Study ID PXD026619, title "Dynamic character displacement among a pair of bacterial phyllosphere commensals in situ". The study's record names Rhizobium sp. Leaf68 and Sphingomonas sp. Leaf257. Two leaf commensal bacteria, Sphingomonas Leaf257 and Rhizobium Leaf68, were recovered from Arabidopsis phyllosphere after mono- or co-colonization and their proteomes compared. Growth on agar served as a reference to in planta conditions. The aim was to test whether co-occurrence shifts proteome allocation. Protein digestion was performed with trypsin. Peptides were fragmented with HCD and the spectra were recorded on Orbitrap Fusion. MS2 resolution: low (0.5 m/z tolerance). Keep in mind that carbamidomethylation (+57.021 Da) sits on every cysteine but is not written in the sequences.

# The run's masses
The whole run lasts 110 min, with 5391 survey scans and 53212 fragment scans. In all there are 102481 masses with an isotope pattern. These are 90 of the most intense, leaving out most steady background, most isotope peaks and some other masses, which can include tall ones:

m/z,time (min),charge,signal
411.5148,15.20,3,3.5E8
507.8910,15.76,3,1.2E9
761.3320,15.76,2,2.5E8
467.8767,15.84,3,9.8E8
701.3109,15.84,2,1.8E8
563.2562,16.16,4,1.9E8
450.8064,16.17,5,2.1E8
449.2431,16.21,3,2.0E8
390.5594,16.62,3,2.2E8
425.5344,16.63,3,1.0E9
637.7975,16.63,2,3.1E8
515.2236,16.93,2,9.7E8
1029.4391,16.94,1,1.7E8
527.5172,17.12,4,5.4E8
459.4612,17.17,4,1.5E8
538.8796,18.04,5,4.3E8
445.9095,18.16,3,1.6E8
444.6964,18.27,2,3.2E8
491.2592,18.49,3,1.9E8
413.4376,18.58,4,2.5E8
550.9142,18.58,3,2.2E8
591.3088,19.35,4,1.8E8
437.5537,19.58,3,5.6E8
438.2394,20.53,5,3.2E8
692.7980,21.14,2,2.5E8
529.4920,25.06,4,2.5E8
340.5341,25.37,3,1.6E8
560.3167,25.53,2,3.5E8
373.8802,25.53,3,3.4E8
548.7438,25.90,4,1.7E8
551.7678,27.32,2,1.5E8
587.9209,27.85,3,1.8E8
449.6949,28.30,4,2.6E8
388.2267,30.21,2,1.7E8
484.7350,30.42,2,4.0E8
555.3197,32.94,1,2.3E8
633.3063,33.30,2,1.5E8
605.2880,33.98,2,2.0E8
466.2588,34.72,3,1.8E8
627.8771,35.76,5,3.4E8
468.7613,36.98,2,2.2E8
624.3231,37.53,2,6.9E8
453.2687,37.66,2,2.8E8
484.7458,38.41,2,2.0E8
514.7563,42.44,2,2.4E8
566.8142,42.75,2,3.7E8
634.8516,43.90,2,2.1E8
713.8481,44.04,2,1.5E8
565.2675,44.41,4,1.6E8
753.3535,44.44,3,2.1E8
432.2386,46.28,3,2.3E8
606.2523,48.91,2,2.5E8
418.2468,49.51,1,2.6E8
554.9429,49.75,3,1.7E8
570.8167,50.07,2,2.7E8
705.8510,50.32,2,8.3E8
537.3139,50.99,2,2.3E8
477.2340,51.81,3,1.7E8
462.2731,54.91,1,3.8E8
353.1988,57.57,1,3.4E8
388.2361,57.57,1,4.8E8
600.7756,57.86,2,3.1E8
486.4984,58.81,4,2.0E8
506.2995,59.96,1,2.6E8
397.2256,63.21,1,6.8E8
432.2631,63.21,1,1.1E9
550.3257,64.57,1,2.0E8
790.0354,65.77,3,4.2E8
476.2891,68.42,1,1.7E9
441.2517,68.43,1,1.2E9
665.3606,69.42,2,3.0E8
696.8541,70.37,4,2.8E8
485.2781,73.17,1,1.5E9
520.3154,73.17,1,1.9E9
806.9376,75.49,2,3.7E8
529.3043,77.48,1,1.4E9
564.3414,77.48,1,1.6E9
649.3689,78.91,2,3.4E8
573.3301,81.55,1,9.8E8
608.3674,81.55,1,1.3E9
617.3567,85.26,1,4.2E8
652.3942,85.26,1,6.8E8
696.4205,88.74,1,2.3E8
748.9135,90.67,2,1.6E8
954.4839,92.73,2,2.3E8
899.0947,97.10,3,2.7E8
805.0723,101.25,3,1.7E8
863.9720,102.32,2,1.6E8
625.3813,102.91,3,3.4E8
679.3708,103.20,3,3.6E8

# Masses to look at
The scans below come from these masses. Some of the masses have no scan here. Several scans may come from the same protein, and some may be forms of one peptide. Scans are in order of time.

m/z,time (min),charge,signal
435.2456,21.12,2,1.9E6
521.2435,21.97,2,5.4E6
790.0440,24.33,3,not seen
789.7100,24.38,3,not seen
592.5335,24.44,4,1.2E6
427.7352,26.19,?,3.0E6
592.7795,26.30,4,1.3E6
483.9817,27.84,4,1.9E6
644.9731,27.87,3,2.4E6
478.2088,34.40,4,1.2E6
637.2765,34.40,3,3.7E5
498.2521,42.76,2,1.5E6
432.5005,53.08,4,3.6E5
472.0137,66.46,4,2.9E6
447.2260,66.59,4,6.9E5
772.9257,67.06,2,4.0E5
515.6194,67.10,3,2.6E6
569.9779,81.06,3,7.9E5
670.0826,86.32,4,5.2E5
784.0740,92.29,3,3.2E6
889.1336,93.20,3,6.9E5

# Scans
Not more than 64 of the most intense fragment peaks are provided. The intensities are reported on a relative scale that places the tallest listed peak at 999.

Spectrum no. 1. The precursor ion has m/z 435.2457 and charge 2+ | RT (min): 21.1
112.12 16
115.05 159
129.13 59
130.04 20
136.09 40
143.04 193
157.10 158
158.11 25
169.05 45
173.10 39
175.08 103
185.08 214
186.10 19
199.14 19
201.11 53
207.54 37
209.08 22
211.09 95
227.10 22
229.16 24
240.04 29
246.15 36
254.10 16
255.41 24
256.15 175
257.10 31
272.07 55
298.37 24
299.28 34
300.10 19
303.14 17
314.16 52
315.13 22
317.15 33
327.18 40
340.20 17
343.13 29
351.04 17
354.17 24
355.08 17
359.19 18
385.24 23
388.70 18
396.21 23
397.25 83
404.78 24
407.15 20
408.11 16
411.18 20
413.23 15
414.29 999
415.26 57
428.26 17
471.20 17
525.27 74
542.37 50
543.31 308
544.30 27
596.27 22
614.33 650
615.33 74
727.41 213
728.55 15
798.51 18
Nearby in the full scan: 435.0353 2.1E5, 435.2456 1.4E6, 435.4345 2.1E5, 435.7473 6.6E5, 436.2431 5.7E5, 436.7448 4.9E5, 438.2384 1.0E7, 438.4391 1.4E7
Identified fragments:
- y1, 175.08
- y2, 246.15
- y3, 317.15
- y4, 414.29
- y5, 543.31
- y6, 614.33
- y7, 727.41
- b2, 143.04
- b3, 256.15
- b4, 327.18
- y1-H2O, 157.10
- y2-NH3, 229.16
- y4-H2O, 396.21
- y4-NH3, 397.25
- a2, 115.05
- y4 M+1, 415.26
- y5 M+1, 544.30
- y6 M+1, 615.33
- y7 M+1, 728.55
Likeliest peptide: AALAEPAAR
Estimated confidence: confident, 99%
Also possible: -

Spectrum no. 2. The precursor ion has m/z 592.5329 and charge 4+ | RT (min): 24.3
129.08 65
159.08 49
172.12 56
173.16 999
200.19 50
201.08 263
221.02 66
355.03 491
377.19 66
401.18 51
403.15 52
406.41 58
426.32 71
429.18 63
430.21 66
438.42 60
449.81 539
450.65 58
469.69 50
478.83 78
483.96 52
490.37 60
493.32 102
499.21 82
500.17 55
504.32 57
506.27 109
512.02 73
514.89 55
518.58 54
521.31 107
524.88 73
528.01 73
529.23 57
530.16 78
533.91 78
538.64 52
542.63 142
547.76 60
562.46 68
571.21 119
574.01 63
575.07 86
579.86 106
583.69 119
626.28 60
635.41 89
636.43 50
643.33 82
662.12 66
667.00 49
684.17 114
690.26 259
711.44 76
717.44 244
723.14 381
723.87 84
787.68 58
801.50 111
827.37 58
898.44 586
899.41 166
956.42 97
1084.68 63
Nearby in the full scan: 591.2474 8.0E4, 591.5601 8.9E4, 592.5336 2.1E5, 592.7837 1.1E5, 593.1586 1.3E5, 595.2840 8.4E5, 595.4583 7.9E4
Identified fragments:
- y3, 377.19
- y4, 506.27
- y5, 643.33
- y7, 801.50
- y7^2, 401.18
- y8, 898.44
- y19^3, 690.26
- y20^3, 723.14
- b2, 201.08
- b16^2, 827.37
- a2, 173.16
- b9^2 or y8^2, 449.81
- y8 M+1, 899.41
Likeliest peptide: SIVSSRPNGEEQGQPSAHEMAR
Estimated confidence: confident, 99%
Also possible: -

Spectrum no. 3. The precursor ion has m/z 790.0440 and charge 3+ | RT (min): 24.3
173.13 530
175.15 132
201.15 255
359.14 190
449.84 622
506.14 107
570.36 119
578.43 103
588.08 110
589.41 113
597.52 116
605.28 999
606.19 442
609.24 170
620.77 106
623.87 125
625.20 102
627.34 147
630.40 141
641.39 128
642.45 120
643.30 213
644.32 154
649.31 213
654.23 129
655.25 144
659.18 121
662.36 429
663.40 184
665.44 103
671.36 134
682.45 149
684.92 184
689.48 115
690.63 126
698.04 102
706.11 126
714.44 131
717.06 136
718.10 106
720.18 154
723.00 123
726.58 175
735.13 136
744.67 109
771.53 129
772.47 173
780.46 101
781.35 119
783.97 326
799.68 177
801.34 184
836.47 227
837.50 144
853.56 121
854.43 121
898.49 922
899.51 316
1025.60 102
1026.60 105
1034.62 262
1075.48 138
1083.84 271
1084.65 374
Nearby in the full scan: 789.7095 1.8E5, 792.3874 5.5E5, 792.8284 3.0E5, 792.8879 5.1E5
Identified fragments:
- y1, 175.15
- y4, 506.14
- y5, 643.30
- y6, 714.44
- y7, 801.34
- y9, 1026.60
- y19^2, 1034.62
- b2, 201.15
- b6, 630.40
- a2, 173.13
- b9^2 or y8^2, 449.84
- b9 or y8, 898.49
Likeliest peptide: SIVSSRPNGEEQGQPSAHEMAR at M+1
Estimated confidence: confident, 98%
Also possible: -

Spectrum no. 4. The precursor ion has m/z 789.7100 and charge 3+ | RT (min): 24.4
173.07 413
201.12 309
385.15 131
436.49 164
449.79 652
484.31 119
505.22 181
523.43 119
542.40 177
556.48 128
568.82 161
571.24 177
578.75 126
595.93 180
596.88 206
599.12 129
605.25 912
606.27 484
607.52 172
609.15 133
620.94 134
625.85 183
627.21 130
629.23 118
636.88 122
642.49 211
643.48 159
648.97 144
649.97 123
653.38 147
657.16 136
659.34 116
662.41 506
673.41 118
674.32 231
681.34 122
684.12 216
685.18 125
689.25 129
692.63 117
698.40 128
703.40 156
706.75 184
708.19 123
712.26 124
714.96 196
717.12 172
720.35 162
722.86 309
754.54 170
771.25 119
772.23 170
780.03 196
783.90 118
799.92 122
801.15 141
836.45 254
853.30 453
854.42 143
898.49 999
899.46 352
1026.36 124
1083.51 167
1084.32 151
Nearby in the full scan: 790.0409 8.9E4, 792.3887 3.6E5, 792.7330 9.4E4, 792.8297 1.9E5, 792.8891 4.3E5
Identified fragments:
- y9, 1026.36
- y10, 1083.51
- b2, 201.12
- b11^2, 578.75
- a2, 173.07
- b9^2 or y8^2, 449.79
- y8 or b9, 898.49
Likeliest peptide: SIVSSRPNGEEQGQPSAHEMAR
Estimated confidence: fairly confident, 90%
Also possible: -

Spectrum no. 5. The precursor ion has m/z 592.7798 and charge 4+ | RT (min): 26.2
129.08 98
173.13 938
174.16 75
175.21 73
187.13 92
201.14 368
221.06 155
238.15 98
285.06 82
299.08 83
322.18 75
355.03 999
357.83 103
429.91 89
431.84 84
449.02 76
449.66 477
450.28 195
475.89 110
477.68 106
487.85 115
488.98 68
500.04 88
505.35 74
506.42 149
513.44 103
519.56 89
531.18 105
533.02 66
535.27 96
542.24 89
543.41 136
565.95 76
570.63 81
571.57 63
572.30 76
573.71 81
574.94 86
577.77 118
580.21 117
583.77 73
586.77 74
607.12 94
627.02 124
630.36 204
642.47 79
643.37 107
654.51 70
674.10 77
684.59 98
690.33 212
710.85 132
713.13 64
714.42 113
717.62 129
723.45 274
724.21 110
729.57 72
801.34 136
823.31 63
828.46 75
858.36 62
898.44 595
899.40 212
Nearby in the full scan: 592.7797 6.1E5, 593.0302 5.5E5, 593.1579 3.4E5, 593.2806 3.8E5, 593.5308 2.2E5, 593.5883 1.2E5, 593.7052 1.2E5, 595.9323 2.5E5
Compared with scan 2, the neutral mass is about 0.99 Da heavier. The peaks in common include that scan's b2, y4, y7 and y8.
Identified fragments:
- y4, 506.42
- y5^2, 322.18
- y6, 714.42
- y6^2, 357.83
- y7, 801.34
- y8, 898.44
- y8^2, 449.66
- b2, 201.14
- b6, 630.36
- a2, 173.13
- y5 or b12^2, 643.37
Likeliest peptide: SIVSSRPN(+0.98)GEEQGQPSAHEMAR
Estimated confidence: confident, 98%
Also possible: -

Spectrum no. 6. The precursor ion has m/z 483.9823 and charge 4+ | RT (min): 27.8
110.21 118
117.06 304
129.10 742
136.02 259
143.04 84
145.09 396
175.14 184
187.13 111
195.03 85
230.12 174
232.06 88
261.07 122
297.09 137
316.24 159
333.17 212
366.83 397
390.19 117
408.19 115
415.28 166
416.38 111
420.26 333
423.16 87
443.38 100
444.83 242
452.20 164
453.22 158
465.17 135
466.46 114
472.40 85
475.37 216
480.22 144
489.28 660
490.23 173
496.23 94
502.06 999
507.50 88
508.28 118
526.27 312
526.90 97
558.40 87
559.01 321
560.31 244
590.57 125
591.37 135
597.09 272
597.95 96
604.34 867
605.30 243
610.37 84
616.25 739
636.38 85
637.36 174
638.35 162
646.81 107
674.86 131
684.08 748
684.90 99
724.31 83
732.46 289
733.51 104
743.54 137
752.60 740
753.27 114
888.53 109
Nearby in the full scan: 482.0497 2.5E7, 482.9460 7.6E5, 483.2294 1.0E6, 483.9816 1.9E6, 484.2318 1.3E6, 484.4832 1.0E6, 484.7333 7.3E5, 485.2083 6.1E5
Identified fragments:
- y1, 175.14
- y3, 333.17
- y5, 489.28
- y6, 604.34
- y7, 732.46
- y7^2, 366.83
- y9, 888.53
- y9^2, 444.83
- y10^2, 526.27
- y13^2, 684.08
- y14^2, 752.60
- y14^3, 502.06
- y16^3, 559.01
- y18^3, 616.25
- b2, 145.09
- b8, 753.27
- y4-NH3, 415.28
- a2, 117.06
- y2 or a3, 232.06
- immonium H, 110.21
- immonium Y, 136.02
- y5 M+1, 490.23
- y6 M+1, 605.30
- y7 M+1, 733.51
Likeliest peptide: SGDGIHGEEYGVKDGVTGR
Estimated confidence: confident, 99%
Also possible: -

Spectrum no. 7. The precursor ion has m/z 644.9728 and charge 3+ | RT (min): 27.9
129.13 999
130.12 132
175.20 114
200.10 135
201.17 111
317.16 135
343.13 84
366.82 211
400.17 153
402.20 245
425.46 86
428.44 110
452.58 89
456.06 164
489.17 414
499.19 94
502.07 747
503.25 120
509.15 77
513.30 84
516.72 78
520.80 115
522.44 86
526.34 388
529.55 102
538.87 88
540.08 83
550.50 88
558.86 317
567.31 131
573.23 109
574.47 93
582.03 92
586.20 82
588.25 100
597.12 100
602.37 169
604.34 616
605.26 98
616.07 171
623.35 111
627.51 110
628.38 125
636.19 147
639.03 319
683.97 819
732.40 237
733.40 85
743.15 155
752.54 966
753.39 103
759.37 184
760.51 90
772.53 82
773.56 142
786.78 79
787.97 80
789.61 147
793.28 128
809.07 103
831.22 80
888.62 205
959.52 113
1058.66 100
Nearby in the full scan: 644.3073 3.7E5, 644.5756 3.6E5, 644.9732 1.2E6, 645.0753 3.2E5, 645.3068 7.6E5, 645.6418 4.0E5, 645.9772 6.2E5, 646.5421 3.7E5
The same neutral mass as scan 6, at another charge and at about the same time. The peaks in common include scan 6's y7, y7^2, y9, y10^2, y13^2, y14^2, y14^3 and y16^3.
Identified fragments:
- y1, 175.20
- y5, 489.17
- y6, 604.34
- y7, 732.40
- y7^2, 366.82
- y9, 888.62
- y10^2, 526.34
- y13^2, 683.97
- y14^2, 752.54
- y14^3, 502.07
- y15^2, 809.07
- y16^3, 558.86
- b4, 317.16
- b6, 567.31
- a5, 402.20
- p-H2O^3, 639.03
- y6 M+1, 605.26
- y7 M+1, 733.40
Likeliest peptide: SGDGIHGEEYGVKDGVTGR
Estimated confidence: confident, 99%
Also possible: -

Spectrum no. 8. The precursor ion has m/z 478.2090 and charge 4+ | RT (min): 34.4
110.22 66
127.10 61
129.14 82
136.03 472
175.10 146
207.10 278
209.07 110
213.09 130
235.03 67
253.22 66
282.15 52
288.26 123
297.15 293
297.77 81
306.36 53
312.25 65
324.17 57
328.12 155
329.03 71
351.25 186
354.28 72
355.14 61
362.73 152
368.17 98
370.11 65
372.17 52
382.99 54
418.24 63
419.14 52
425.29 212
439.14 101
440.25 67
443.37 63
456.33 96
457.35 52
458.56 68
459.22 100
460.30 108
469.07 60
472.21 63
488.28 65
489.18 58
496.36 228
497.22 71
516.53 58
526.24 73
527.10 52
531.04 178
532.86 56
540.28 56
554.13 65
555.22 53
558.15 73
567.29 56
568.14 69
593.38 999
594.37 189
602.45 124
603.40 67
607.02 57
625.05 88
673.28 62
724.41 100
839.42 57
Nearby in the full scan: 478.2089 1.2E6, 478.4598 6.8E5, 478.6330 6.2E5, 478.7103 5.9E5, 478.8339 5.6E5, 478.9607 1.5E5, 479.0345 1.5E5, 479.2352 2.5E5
Identified fragments:
- y1, 175.10
- y2, 288.26
- y3, 425.29
- y4, 496.36
- y5, 593.38
- y5^2, 297.15
- y6, 724.41
- y6^2, 362.73
- y7, 839.42
- y9^2, 526.24
- y9^3, 351.25
- b4, 443.37
- b6, 673.28
- b5-H2O, 540.28
- a2, 207.10
- y3^2 or b4-H2O^2, 213.09
- immonium H, 110.22
- immonium Y, 136.03
- y4 M+1, 497.22
- y5 M+1, 594.37
Likeliest peptide: AYAHDDEGPDDMPAHLR
Estimated confidence: confident, 99%
Also possible: -

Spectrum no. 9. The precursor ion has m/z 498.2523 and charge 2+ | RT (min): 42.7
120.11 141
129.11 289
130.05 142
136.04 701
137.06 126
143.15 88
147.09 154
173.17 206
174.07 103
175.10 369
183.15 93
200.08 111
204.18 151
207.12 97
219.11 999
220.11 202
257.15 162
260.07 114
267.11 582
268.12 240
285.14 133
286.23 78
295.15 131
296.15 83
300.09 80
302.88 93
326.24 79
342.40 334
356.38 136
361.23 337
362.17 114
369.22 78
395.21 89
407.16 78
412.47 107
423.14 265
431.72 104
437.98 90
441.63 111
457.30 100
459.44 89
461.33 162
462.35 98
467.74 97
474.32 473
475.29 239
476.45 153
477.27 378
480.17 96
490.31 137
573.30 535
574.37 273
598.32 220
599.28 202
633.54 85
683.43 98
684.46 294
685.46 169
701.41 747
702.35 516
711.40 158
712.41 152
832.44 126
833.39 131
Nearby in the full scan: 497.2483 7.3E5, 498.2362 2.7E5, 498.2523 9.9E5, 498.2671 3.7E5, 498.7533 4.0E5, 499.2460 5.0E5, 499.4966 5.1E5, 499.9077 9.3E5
Identified fragments:
- y1, 175.10
- y3, 361.23
- y4, 474.32
- y5, 573.30
- y6, 701.41
- y7, 832.44
- b2, 295.15
- b3, 423.14
- y6-H2O, 683.43
- a2, 267.11
- a3, 395.21
- y3 M+1, 362.17
Likeliest peptide: YMQVLGER
Estimated confidence: confident, 98%
Also possible: -

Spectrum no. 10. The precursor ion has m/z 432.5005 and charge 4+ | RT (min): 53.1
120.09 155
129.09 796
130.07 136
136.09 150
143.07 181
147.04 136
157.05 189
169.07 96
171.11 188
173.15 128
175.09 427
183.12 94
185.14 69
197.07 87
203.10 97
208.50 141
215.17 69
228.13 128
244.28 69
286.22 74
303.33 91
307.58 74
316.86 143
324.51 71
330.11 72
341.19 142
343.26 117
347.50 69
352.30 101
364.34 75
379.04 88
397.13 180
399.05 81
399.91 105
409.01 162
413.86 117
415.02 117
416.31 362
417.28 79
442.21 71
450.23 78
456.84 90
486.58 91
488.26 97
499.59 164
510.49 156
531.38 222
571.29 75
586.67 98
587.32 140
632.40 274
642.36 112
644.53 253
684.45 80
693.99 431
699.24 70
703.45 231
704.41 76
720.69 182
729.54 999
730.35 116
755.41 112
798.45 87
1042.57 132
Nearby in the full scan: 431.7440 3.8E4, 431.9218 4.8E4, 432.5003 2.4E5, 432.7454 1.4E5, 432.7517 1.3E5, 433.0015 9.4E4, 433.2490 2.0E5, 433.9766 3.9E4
Identified fragments:
- y1, 175.09
- y2, 303.33
- y3, 416.31
- y4, 531.38
- y5, 632.40
- y5^2, 316.86
- y6, 703.45
- y6^2, 352.30
- y7^2, 409.01
- y10^2, 587.32
- y11^2, 644.53
- y12^2, 693.99
- y13^2, 729.54
- b2, 171.11
- b4, 341.19
- y2-NH3, 286.22
- y7-H2O or y15-H2O^2, 798.45
- y3 M+1, 417.28
- y6 M+1, 704.41
Likeliest peptide: LGVAVDREALATDLKR
Estimated confidence: confident, 99%
Also possible: -

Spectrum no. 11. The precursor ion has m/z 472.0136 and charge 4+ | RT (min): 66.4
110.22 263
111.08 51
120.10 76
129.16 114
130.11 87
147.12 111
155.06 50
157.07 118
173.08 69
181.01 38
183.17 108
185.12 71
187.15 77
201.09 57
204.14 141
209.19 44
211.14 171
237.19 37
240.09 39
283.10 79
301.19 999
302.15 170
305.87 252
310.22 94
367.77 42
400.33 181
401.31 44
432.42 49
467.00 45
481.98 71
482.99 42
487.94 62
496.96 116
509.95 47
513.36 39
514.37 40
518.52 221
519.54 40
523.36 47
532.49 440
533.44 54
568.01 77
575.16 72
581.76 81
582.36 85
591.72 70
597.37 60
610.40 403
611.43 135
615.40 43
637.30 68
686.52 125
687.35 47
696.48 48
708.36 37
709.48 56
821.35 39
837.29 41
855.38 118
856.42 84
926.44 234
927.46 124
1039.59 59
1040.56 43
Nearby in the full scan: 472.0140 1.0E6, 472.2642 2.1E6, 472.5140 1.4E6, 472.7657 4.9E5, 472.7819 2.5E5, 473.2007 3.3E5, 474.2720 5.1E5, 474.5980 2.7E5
Identified fragments:
- y1, 147.12
- y2, 204.14
- y3, 301.19
- y4, 400.33
- y5, 513.36
- y6, 610.40
- y6^2, 305.87
- y7, 709.48
- y10^2, 532.49
- b2, 185.12
- b6, 637.30
- b8, 821.35
- b10, 1039.59
- y1-H2O, 129.16
- y2-NH3, 187.15
- a2, 157.07
- immonium H, 110.22
- immonium F, 120.10
- y4 M+1, 401.31
- y6 M+1, 611.43
- b10 M+1, 1040.56
Likeliest peptide: IAEEHGLAFAHVPIVPGK
Estimated confidence: confident, 99%
Also possible: -

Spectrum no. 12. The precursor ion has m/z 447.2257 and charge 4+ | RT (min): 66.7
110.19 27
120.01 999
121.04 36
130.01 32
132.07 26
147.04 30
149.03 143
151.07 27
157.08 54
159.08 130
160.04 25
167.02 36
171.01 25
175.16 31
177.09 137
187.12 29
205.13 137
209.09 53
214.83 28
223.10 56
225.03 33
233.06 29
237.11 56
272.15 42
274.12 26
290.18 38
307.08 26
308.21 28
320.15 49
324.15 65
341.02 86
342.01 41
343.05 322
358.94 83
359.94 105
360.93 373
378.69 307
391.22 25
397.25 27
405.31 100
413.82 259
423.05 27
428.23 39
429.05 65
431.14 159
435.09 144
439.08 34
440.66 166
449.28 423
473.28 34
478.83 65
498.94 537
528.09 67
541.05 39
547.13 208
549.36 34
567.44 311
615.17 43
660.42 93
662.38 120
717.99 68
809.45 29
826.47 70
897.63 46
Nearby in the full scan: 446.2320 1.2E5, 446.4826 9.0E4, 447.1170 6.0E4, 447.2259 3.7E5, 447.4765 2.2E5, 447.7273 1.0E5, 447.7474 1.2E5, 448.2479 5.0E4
Identified fragments:
- y1, 175.16
- y2, 272.15
- y3, 428.23
- y7, 826.47
- y7^2, 413.82
- y8, 897.63
- y8^2, 449.28
- y9^2, 498.94
- y10^2, 567.44
- y10^3, 378.69
- y11^2, 660.42
- y12^2, 717.99
- y14^3, 547.13
- b2, 205.13
- y1-H2O, 157.08
- b2-H2O, 187.12
- a2, 177.09
- a3, 324.15
- immonium H, 110.19
- immonium F, 120.01
- immonium W, 159.08
Likeliest peptide: FGFDWHVAPATERPR
Estimated confidence: confident, 99%
Also possible: -

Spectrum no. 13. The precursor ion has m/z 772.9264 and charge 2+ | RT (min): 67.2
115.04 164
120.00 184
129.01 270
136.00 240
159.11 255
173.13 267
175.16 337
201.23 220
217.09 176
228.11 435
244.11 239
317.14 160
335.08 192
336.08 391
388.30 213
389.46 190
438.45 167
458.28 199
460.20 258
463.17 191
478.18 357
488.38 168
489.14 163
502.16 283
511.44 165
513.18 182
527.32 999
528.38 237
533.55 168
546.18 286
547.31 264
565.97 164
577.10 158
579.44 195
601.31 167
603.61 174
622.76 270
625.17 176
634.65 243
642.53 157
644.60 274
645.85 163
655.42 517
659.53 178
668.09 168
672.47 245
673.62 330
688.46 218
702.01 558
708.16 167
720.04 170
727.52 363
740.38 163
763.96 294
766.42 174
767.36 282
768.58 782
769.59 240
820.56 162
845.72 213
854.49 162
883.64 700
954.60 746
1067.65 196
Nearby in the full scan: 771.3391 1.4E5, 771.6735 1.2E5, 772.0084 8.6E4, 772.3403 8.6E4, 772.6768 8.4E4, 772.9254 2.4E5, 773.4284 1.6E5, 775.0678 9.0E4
Identified fragments:
- y1, 175.16
- y5, 527.32
- y6, 655.42
- y7, 768.58
- y8, 883.64
- y9, 954.60
- y10, 1067.65
- y12^2, 673.62
- y13^2, 702.01
- b5, 478.18
- y2-H2O, 228.11
- b5-H2O, 460.20
- a2, 115.04
- p-H2O^2, 763.96
- immonium Y, 136.00
- y5 M+1, 528.38
- y7 M+1, 769.59
Likeliest peptide: AAGYDLADLKPALAR
Estimated confidence: confident, 99%
Also possible: -

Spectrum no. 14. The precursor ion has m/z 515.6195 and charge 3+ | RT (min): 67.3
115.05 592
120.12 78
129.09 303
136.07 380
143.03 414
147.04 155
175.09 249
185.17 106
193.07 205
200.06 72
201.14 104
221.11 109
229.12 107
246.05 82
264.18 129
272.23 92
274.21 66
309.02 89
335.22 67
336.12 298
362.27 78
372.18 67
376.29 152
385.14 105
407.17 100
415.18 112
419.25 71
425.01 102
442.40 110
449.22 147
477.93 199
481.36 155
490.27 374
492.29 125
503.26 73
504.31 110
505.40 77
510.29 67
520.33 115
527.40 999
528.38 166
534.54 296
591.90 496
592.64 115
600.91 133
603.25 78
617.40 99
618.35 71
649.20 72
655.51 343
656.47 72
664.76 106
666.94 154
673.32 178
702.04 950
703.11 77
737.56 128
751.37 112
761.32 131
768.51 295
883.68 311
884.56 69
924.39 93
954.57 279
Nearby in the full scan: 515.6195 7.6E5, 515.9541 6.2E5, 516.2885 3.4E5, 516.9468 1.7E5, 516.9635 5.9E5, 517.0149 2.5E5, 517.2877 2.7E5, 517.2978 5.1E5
The same neutral mass as scan 13, at another charge and at about the same time. Shared peaks include that scan's y1, y5, y6, y7, y8, y9, y12^2 and y13^2.
Identified fragments:
- y1, 175.09
- y2, 246.05
- y5, 527.40
- y5^2, 264.18
- y6, 655.51
- y7, 768.51
- y7^2, 385.14
- y8, 883.68
- y8^2, 442.40
- y9, 954.57
- y9^2, 477.93
- y10^2, 534.54
- y11^2, 591.90
- y12^2, 673.32
- y13^2, 702.04
- y14^2, 737.56
- y14^3, 492.29
- b2, 143.03
- b3, 200.06
- y2-NH3, 229.12
- a2, 115.05
- a4, 335.22
- immonium Y, 136.07
- y5 M+1, 528.38
- y6 M+1, 656.47
- y8 M+1, 884.56
Likeliest peptide: AAGYDLADLKPALAR
Estimated confidence: confident, 99%
Also possible: -

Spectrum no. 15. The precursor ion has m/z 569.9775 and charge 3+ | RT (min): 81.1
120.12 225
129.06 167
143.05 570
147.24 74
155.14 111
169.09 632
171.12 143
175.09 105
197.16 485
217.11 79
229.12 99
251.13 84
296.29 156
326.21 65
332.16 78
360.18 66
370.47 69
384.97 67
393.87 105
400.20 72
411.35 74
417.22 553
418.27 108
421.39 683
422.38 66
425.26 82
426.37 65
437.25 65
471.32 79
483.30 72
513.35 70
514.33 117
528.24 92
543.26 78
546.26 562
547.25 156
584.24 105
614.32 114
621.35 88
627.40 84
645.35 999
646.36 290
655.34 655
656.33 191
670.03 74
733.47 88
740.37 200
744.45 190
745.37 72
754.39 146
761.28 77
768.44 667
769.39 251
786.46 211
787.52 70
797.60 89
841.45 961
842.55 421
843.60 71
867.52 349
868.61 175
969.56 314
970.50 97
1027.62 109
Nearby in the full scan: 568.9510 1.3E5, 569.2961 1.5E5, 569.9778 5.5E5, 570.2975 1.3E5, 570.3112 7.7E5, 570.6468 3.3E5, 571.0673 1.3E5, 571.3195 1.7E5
Identified fragments:
- y1, 175.09
- y4, 360.18
- y5, 417.22
- y6, 546.26
- y7, 645.35
- y8, 744.45
- y9, 841.45
- y9^2, 421.39
- b2, 251.13
- b4, 513.35
- b5, 584.24
- b6, 655.34
- b7, 768.44
- b7^2, 384.97
- b8, 867.52
- y5-NH3, 400.20
- y6-H2O, 528.24
- b8-H2O^2, 425.26
- y7-H2O or a6, 627.40
- immonium F, 120.12
- y5 M+1, 418.27
- y6 M+1, 547.25
- b6 M+1, 656.33
- y8 M+1, 745.37
- b7 M+1, 769.39
- y9 M+1, 842.55
- b8 M+1, 868.61
Likeliest peptide: LHDFAALVPVVEGAGGR
Estimated confidence: confident, 99%
Also possible: -

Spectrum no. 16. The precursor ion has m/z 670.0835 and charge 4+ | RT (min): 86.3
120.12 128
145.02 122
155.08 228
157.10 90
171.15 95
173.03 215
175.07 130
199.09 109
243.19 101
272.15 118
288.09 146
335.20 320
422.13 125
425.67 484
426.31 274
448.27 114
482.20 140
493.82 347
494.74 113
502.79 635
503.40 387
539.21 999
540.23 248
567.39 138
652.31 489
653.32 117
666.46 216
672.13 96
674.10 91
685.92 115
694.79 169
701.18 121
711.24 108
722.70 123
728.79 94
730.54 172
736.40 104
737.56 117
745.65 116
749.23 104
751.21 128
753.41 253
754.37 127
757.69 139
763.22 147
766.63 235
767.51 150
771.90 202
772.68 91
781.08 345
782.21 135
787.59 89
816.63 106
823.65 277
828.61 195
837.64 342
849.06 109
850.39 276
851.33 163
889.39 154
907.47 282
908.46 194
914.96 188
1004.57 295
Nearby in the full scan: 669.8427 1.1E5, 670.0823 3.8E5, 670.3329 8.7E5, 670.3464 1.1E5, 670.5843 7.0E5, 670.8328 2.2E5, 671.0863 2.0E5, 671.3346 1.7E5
Identified fragments:
- y1, 175.07
- y2, 335.20
- y3, 482.20
- y4, 539.21
- y5, 652.31
- y6, 753.41
- y7, 850.39
- y7^2, 425.67
- y8, 907.47
- y9, 1004.57
- y9^2, 502.79
- y14^2, 737.56
- b2, 173.03
- b3, 288.09
- b13^2, 694.79
- b14^2, 745.65
- b15^2, 781.08
- b16^2, 837.64
- y1-H2O, 157.10
- y8-H2O, 889.39
- b2-H2O, 155.08
- b15-H2O^2, 771.90
- b16-H2O^2, 828.61
- y6-NH3 or b14-H2O^2, 736.40
- immonium F, 120.12
- y4 M+1, 540.23
- y5 M+1, 653.32
- y6 M+1, 754.37
- y7 M+1, 851.33
- y8 M+1, 908.46
Likeliest peptide: ATDADADRMKEALTALPGPTLGFCR
Estimated confidence: confident, 99%
Also possible: -

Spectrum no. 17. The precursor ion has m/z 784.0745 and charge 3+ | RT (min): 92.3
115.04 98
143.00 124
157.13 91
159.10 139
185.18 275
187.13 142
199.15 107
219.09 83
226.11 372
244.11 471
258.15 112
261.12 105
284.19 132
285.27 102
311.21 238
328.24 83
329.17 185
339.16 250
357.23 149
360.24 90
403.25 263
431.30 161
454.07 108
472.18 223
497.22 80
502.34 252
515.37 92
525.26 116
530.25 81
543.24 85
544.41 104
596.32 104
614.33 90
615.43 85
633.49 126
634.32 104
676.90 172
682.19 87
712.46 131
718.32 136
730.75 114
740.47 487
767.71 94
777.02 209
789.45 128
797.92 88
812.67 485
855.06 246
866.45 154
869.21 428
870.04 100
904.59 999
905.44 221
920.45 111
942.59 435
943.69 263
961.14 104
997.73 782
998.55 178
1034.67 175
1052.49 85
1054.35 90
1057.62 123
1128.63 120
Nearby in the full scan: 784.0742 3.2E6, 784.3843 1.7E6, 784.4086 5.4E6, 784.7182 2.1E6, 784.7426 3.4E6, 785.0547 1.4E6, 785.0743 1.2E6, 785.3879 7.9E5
Identified fragments:
- y4, 403.25
- y5, 502.34
- y6, 615.43
- y9, 942.59
- y10, 1057.62
- y11, 1128.63
- y12^2, 633.49
- y13^2, 676.90
- y14^2, 712.46
- y15^2, 777.02
- y16^2, 812.67
- y17^2, 869.21
- y18^2, 904.59
- y19^2, 997.73
- y20^2, 1054.35
- b2, 143.00
- b3, 244.11
- b4, 357.23
- b6, 614.33
- y3-H2O, 328.24
- b3-H2O, 226.11
- b5-H2O, 525.26
- b6-H2O, 596.32
- a2, 115.04
- b5 or b11^2, 543.24
- immonium W, 159.10
- y9 M+1, 943.69
Likeliest peptide: AATLWALAEASHADPETIVGQAK
Estimated confidence: confident, 99%
Also possible: -

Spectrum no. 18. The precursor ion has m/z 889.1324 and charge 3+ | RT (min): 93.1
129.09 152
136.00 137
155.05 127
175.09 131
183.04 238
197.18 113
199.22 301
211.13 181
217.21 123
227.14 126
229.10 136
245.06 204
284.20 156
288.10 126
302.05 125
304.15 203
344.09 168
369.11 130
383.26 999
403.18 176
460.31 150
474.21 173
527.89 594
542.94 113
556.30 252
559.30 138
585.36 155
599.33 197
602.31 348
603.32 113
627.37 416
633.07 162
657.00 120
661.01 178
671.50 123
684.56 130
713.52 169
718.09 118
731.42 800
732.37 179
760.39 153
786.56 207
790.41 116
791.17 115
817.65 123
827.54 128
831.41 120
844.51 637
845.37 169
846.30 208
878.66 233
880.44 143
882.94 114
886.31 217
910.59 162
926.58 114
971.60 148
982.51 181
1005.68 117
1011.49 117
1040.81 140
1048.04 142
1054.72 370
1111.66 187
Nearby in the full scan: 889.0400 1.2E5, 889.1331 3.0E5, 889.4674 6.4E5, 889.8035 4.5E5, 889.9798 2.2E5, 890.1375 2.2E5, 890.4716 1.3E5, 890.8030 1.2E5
Identified fragments:
- y1, 175.09
- y2, 304.15
- y3, 403.18
- y4, 474.21
- y5, 602.31
- y6, 731.42
- y7, 844.51
- y9, 1054.72
- y9^2, 527.89
- y10, 1111.66
- y10^2, 556.30
- y16^2, 878.66
- b2, 227.14
- b3, 284.20
- b9, 910.59
- b10, 1011.49
- b12^2, 599.33
- b14^2, 713.52
- y5-NH3, 585.36
- a2, 199.22
- y5 M+1, 603.32
- y6 M+1, 732.37
- y7 M+1, 845.37
Likeliest peptide: LIGATAHFVTADLDEGPIIEQAVER
Estimated confidence: confident, 99%
Also possible: -

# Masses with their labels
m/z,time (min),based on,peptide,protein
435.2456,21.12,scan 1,AALAEPAAR,purU
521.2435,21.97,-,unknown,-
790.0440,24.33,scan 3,SIVSSRPNGEEQGQPSAHEMAR at M+1,TIGR01244 family phosphatase (A0A7Y7QZ69)
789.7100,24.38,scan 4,SIVSSRPNGEEQGQPSAHEMAR,TIGR01244 family phosphatase (A0A7Y7QZ69)
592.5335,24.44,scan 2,SIVSSRPNGEEQGQPSAHEMAR,TIGR01244 family phosphatase (A0A7Y7QZ69)
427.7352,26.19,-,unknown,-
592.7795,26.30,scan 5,SIVSSRPN(+0.98)GEEQGQPSAHEMAR,TIGR01244 family phosphatase (A0A7Y7QZ69)
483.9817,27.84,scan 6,SGDGIHGEEYGVKDGVTGR,Histidinol phosphate phosphatase (A0ABU5LR52)
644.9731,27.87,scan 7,SGDGIHGEEYGVKDGVTGR,Histidinol phosphate phosphatase (A0ABU5LR52)
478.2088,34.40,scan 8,AYAHDDEGPDDMPAHLR,YjbQ family protein (A0A7Y7QS60)
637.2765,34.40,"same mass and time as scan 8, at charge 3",AYAHDDEGPDDMPAHLR,YjbQ family protein (A0A7Y7QS60)
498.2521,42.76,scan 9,YMQVLGER,purU
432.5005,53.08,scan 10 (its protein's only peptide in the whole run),LGVAVDREALATDLKR,General secretion pathway protein GspL (A0A7Y7QTV3) (rests on one peptide)
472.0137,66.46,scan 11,IAEEHGLAFAHVPIVPGK,TIGR01244 family phosphatase (A0A7Y7QZ69)
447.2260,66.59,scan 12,FGFDWHVAPATERPR,purU
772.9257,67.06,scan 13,AAGYDLADLKPALAR,TIGR01244 family phosphatase (A0A7Y7QZ69)
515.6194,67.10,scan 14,AAGYDLADLKPALAR,TIGR01244 family phosphatase (A0A7Y7QZ69)
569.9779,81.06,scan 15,LHDFAALVPVVEGAGGR,Histidinol phosphate phosphatase (A0ABU5LR52)
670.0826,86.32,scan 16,ATDADADRMKEALTALPGPTLGFCR,TIGR01244 family phosphatase (A0A7Y7QZ69)
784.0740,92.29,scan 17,AATLWALAEASHADPETIVGQAK,TIGR01244 family phosphatase (A0A7Y7QZ69)
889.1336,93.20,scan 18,LIGATAHFVTADLDEGPIIEQAVER,purU

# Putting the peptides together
- Scans 1, 9, 12 and 18: 4 peptides of Formyltetrahydrofolate deformylase (purU, A0A7Y7QSF8, Sphingomonas sanguinis). These scans cover residues 69-92, 175-182 and 218-242 of its 287 residues.
- Scans 2, 3, 4, 5, 11, 13, 14, 16 and 17: 5 peptides of TIGR01244 family phosphatase (HKX05_19350, A0A7Y7QZ69, Sphingomonas sanguinis). These scans cover residues 31-95 and 100-137 of its 144 residues.
- Scans 6, 7 and 15: 2 peptides of Histidinol phosphate phosphatase (N4G62_10340, A0ABU5LR52, Sphingomonas sanguinis). These scans cover residues 61-79 and 212-228 of its 274 residues.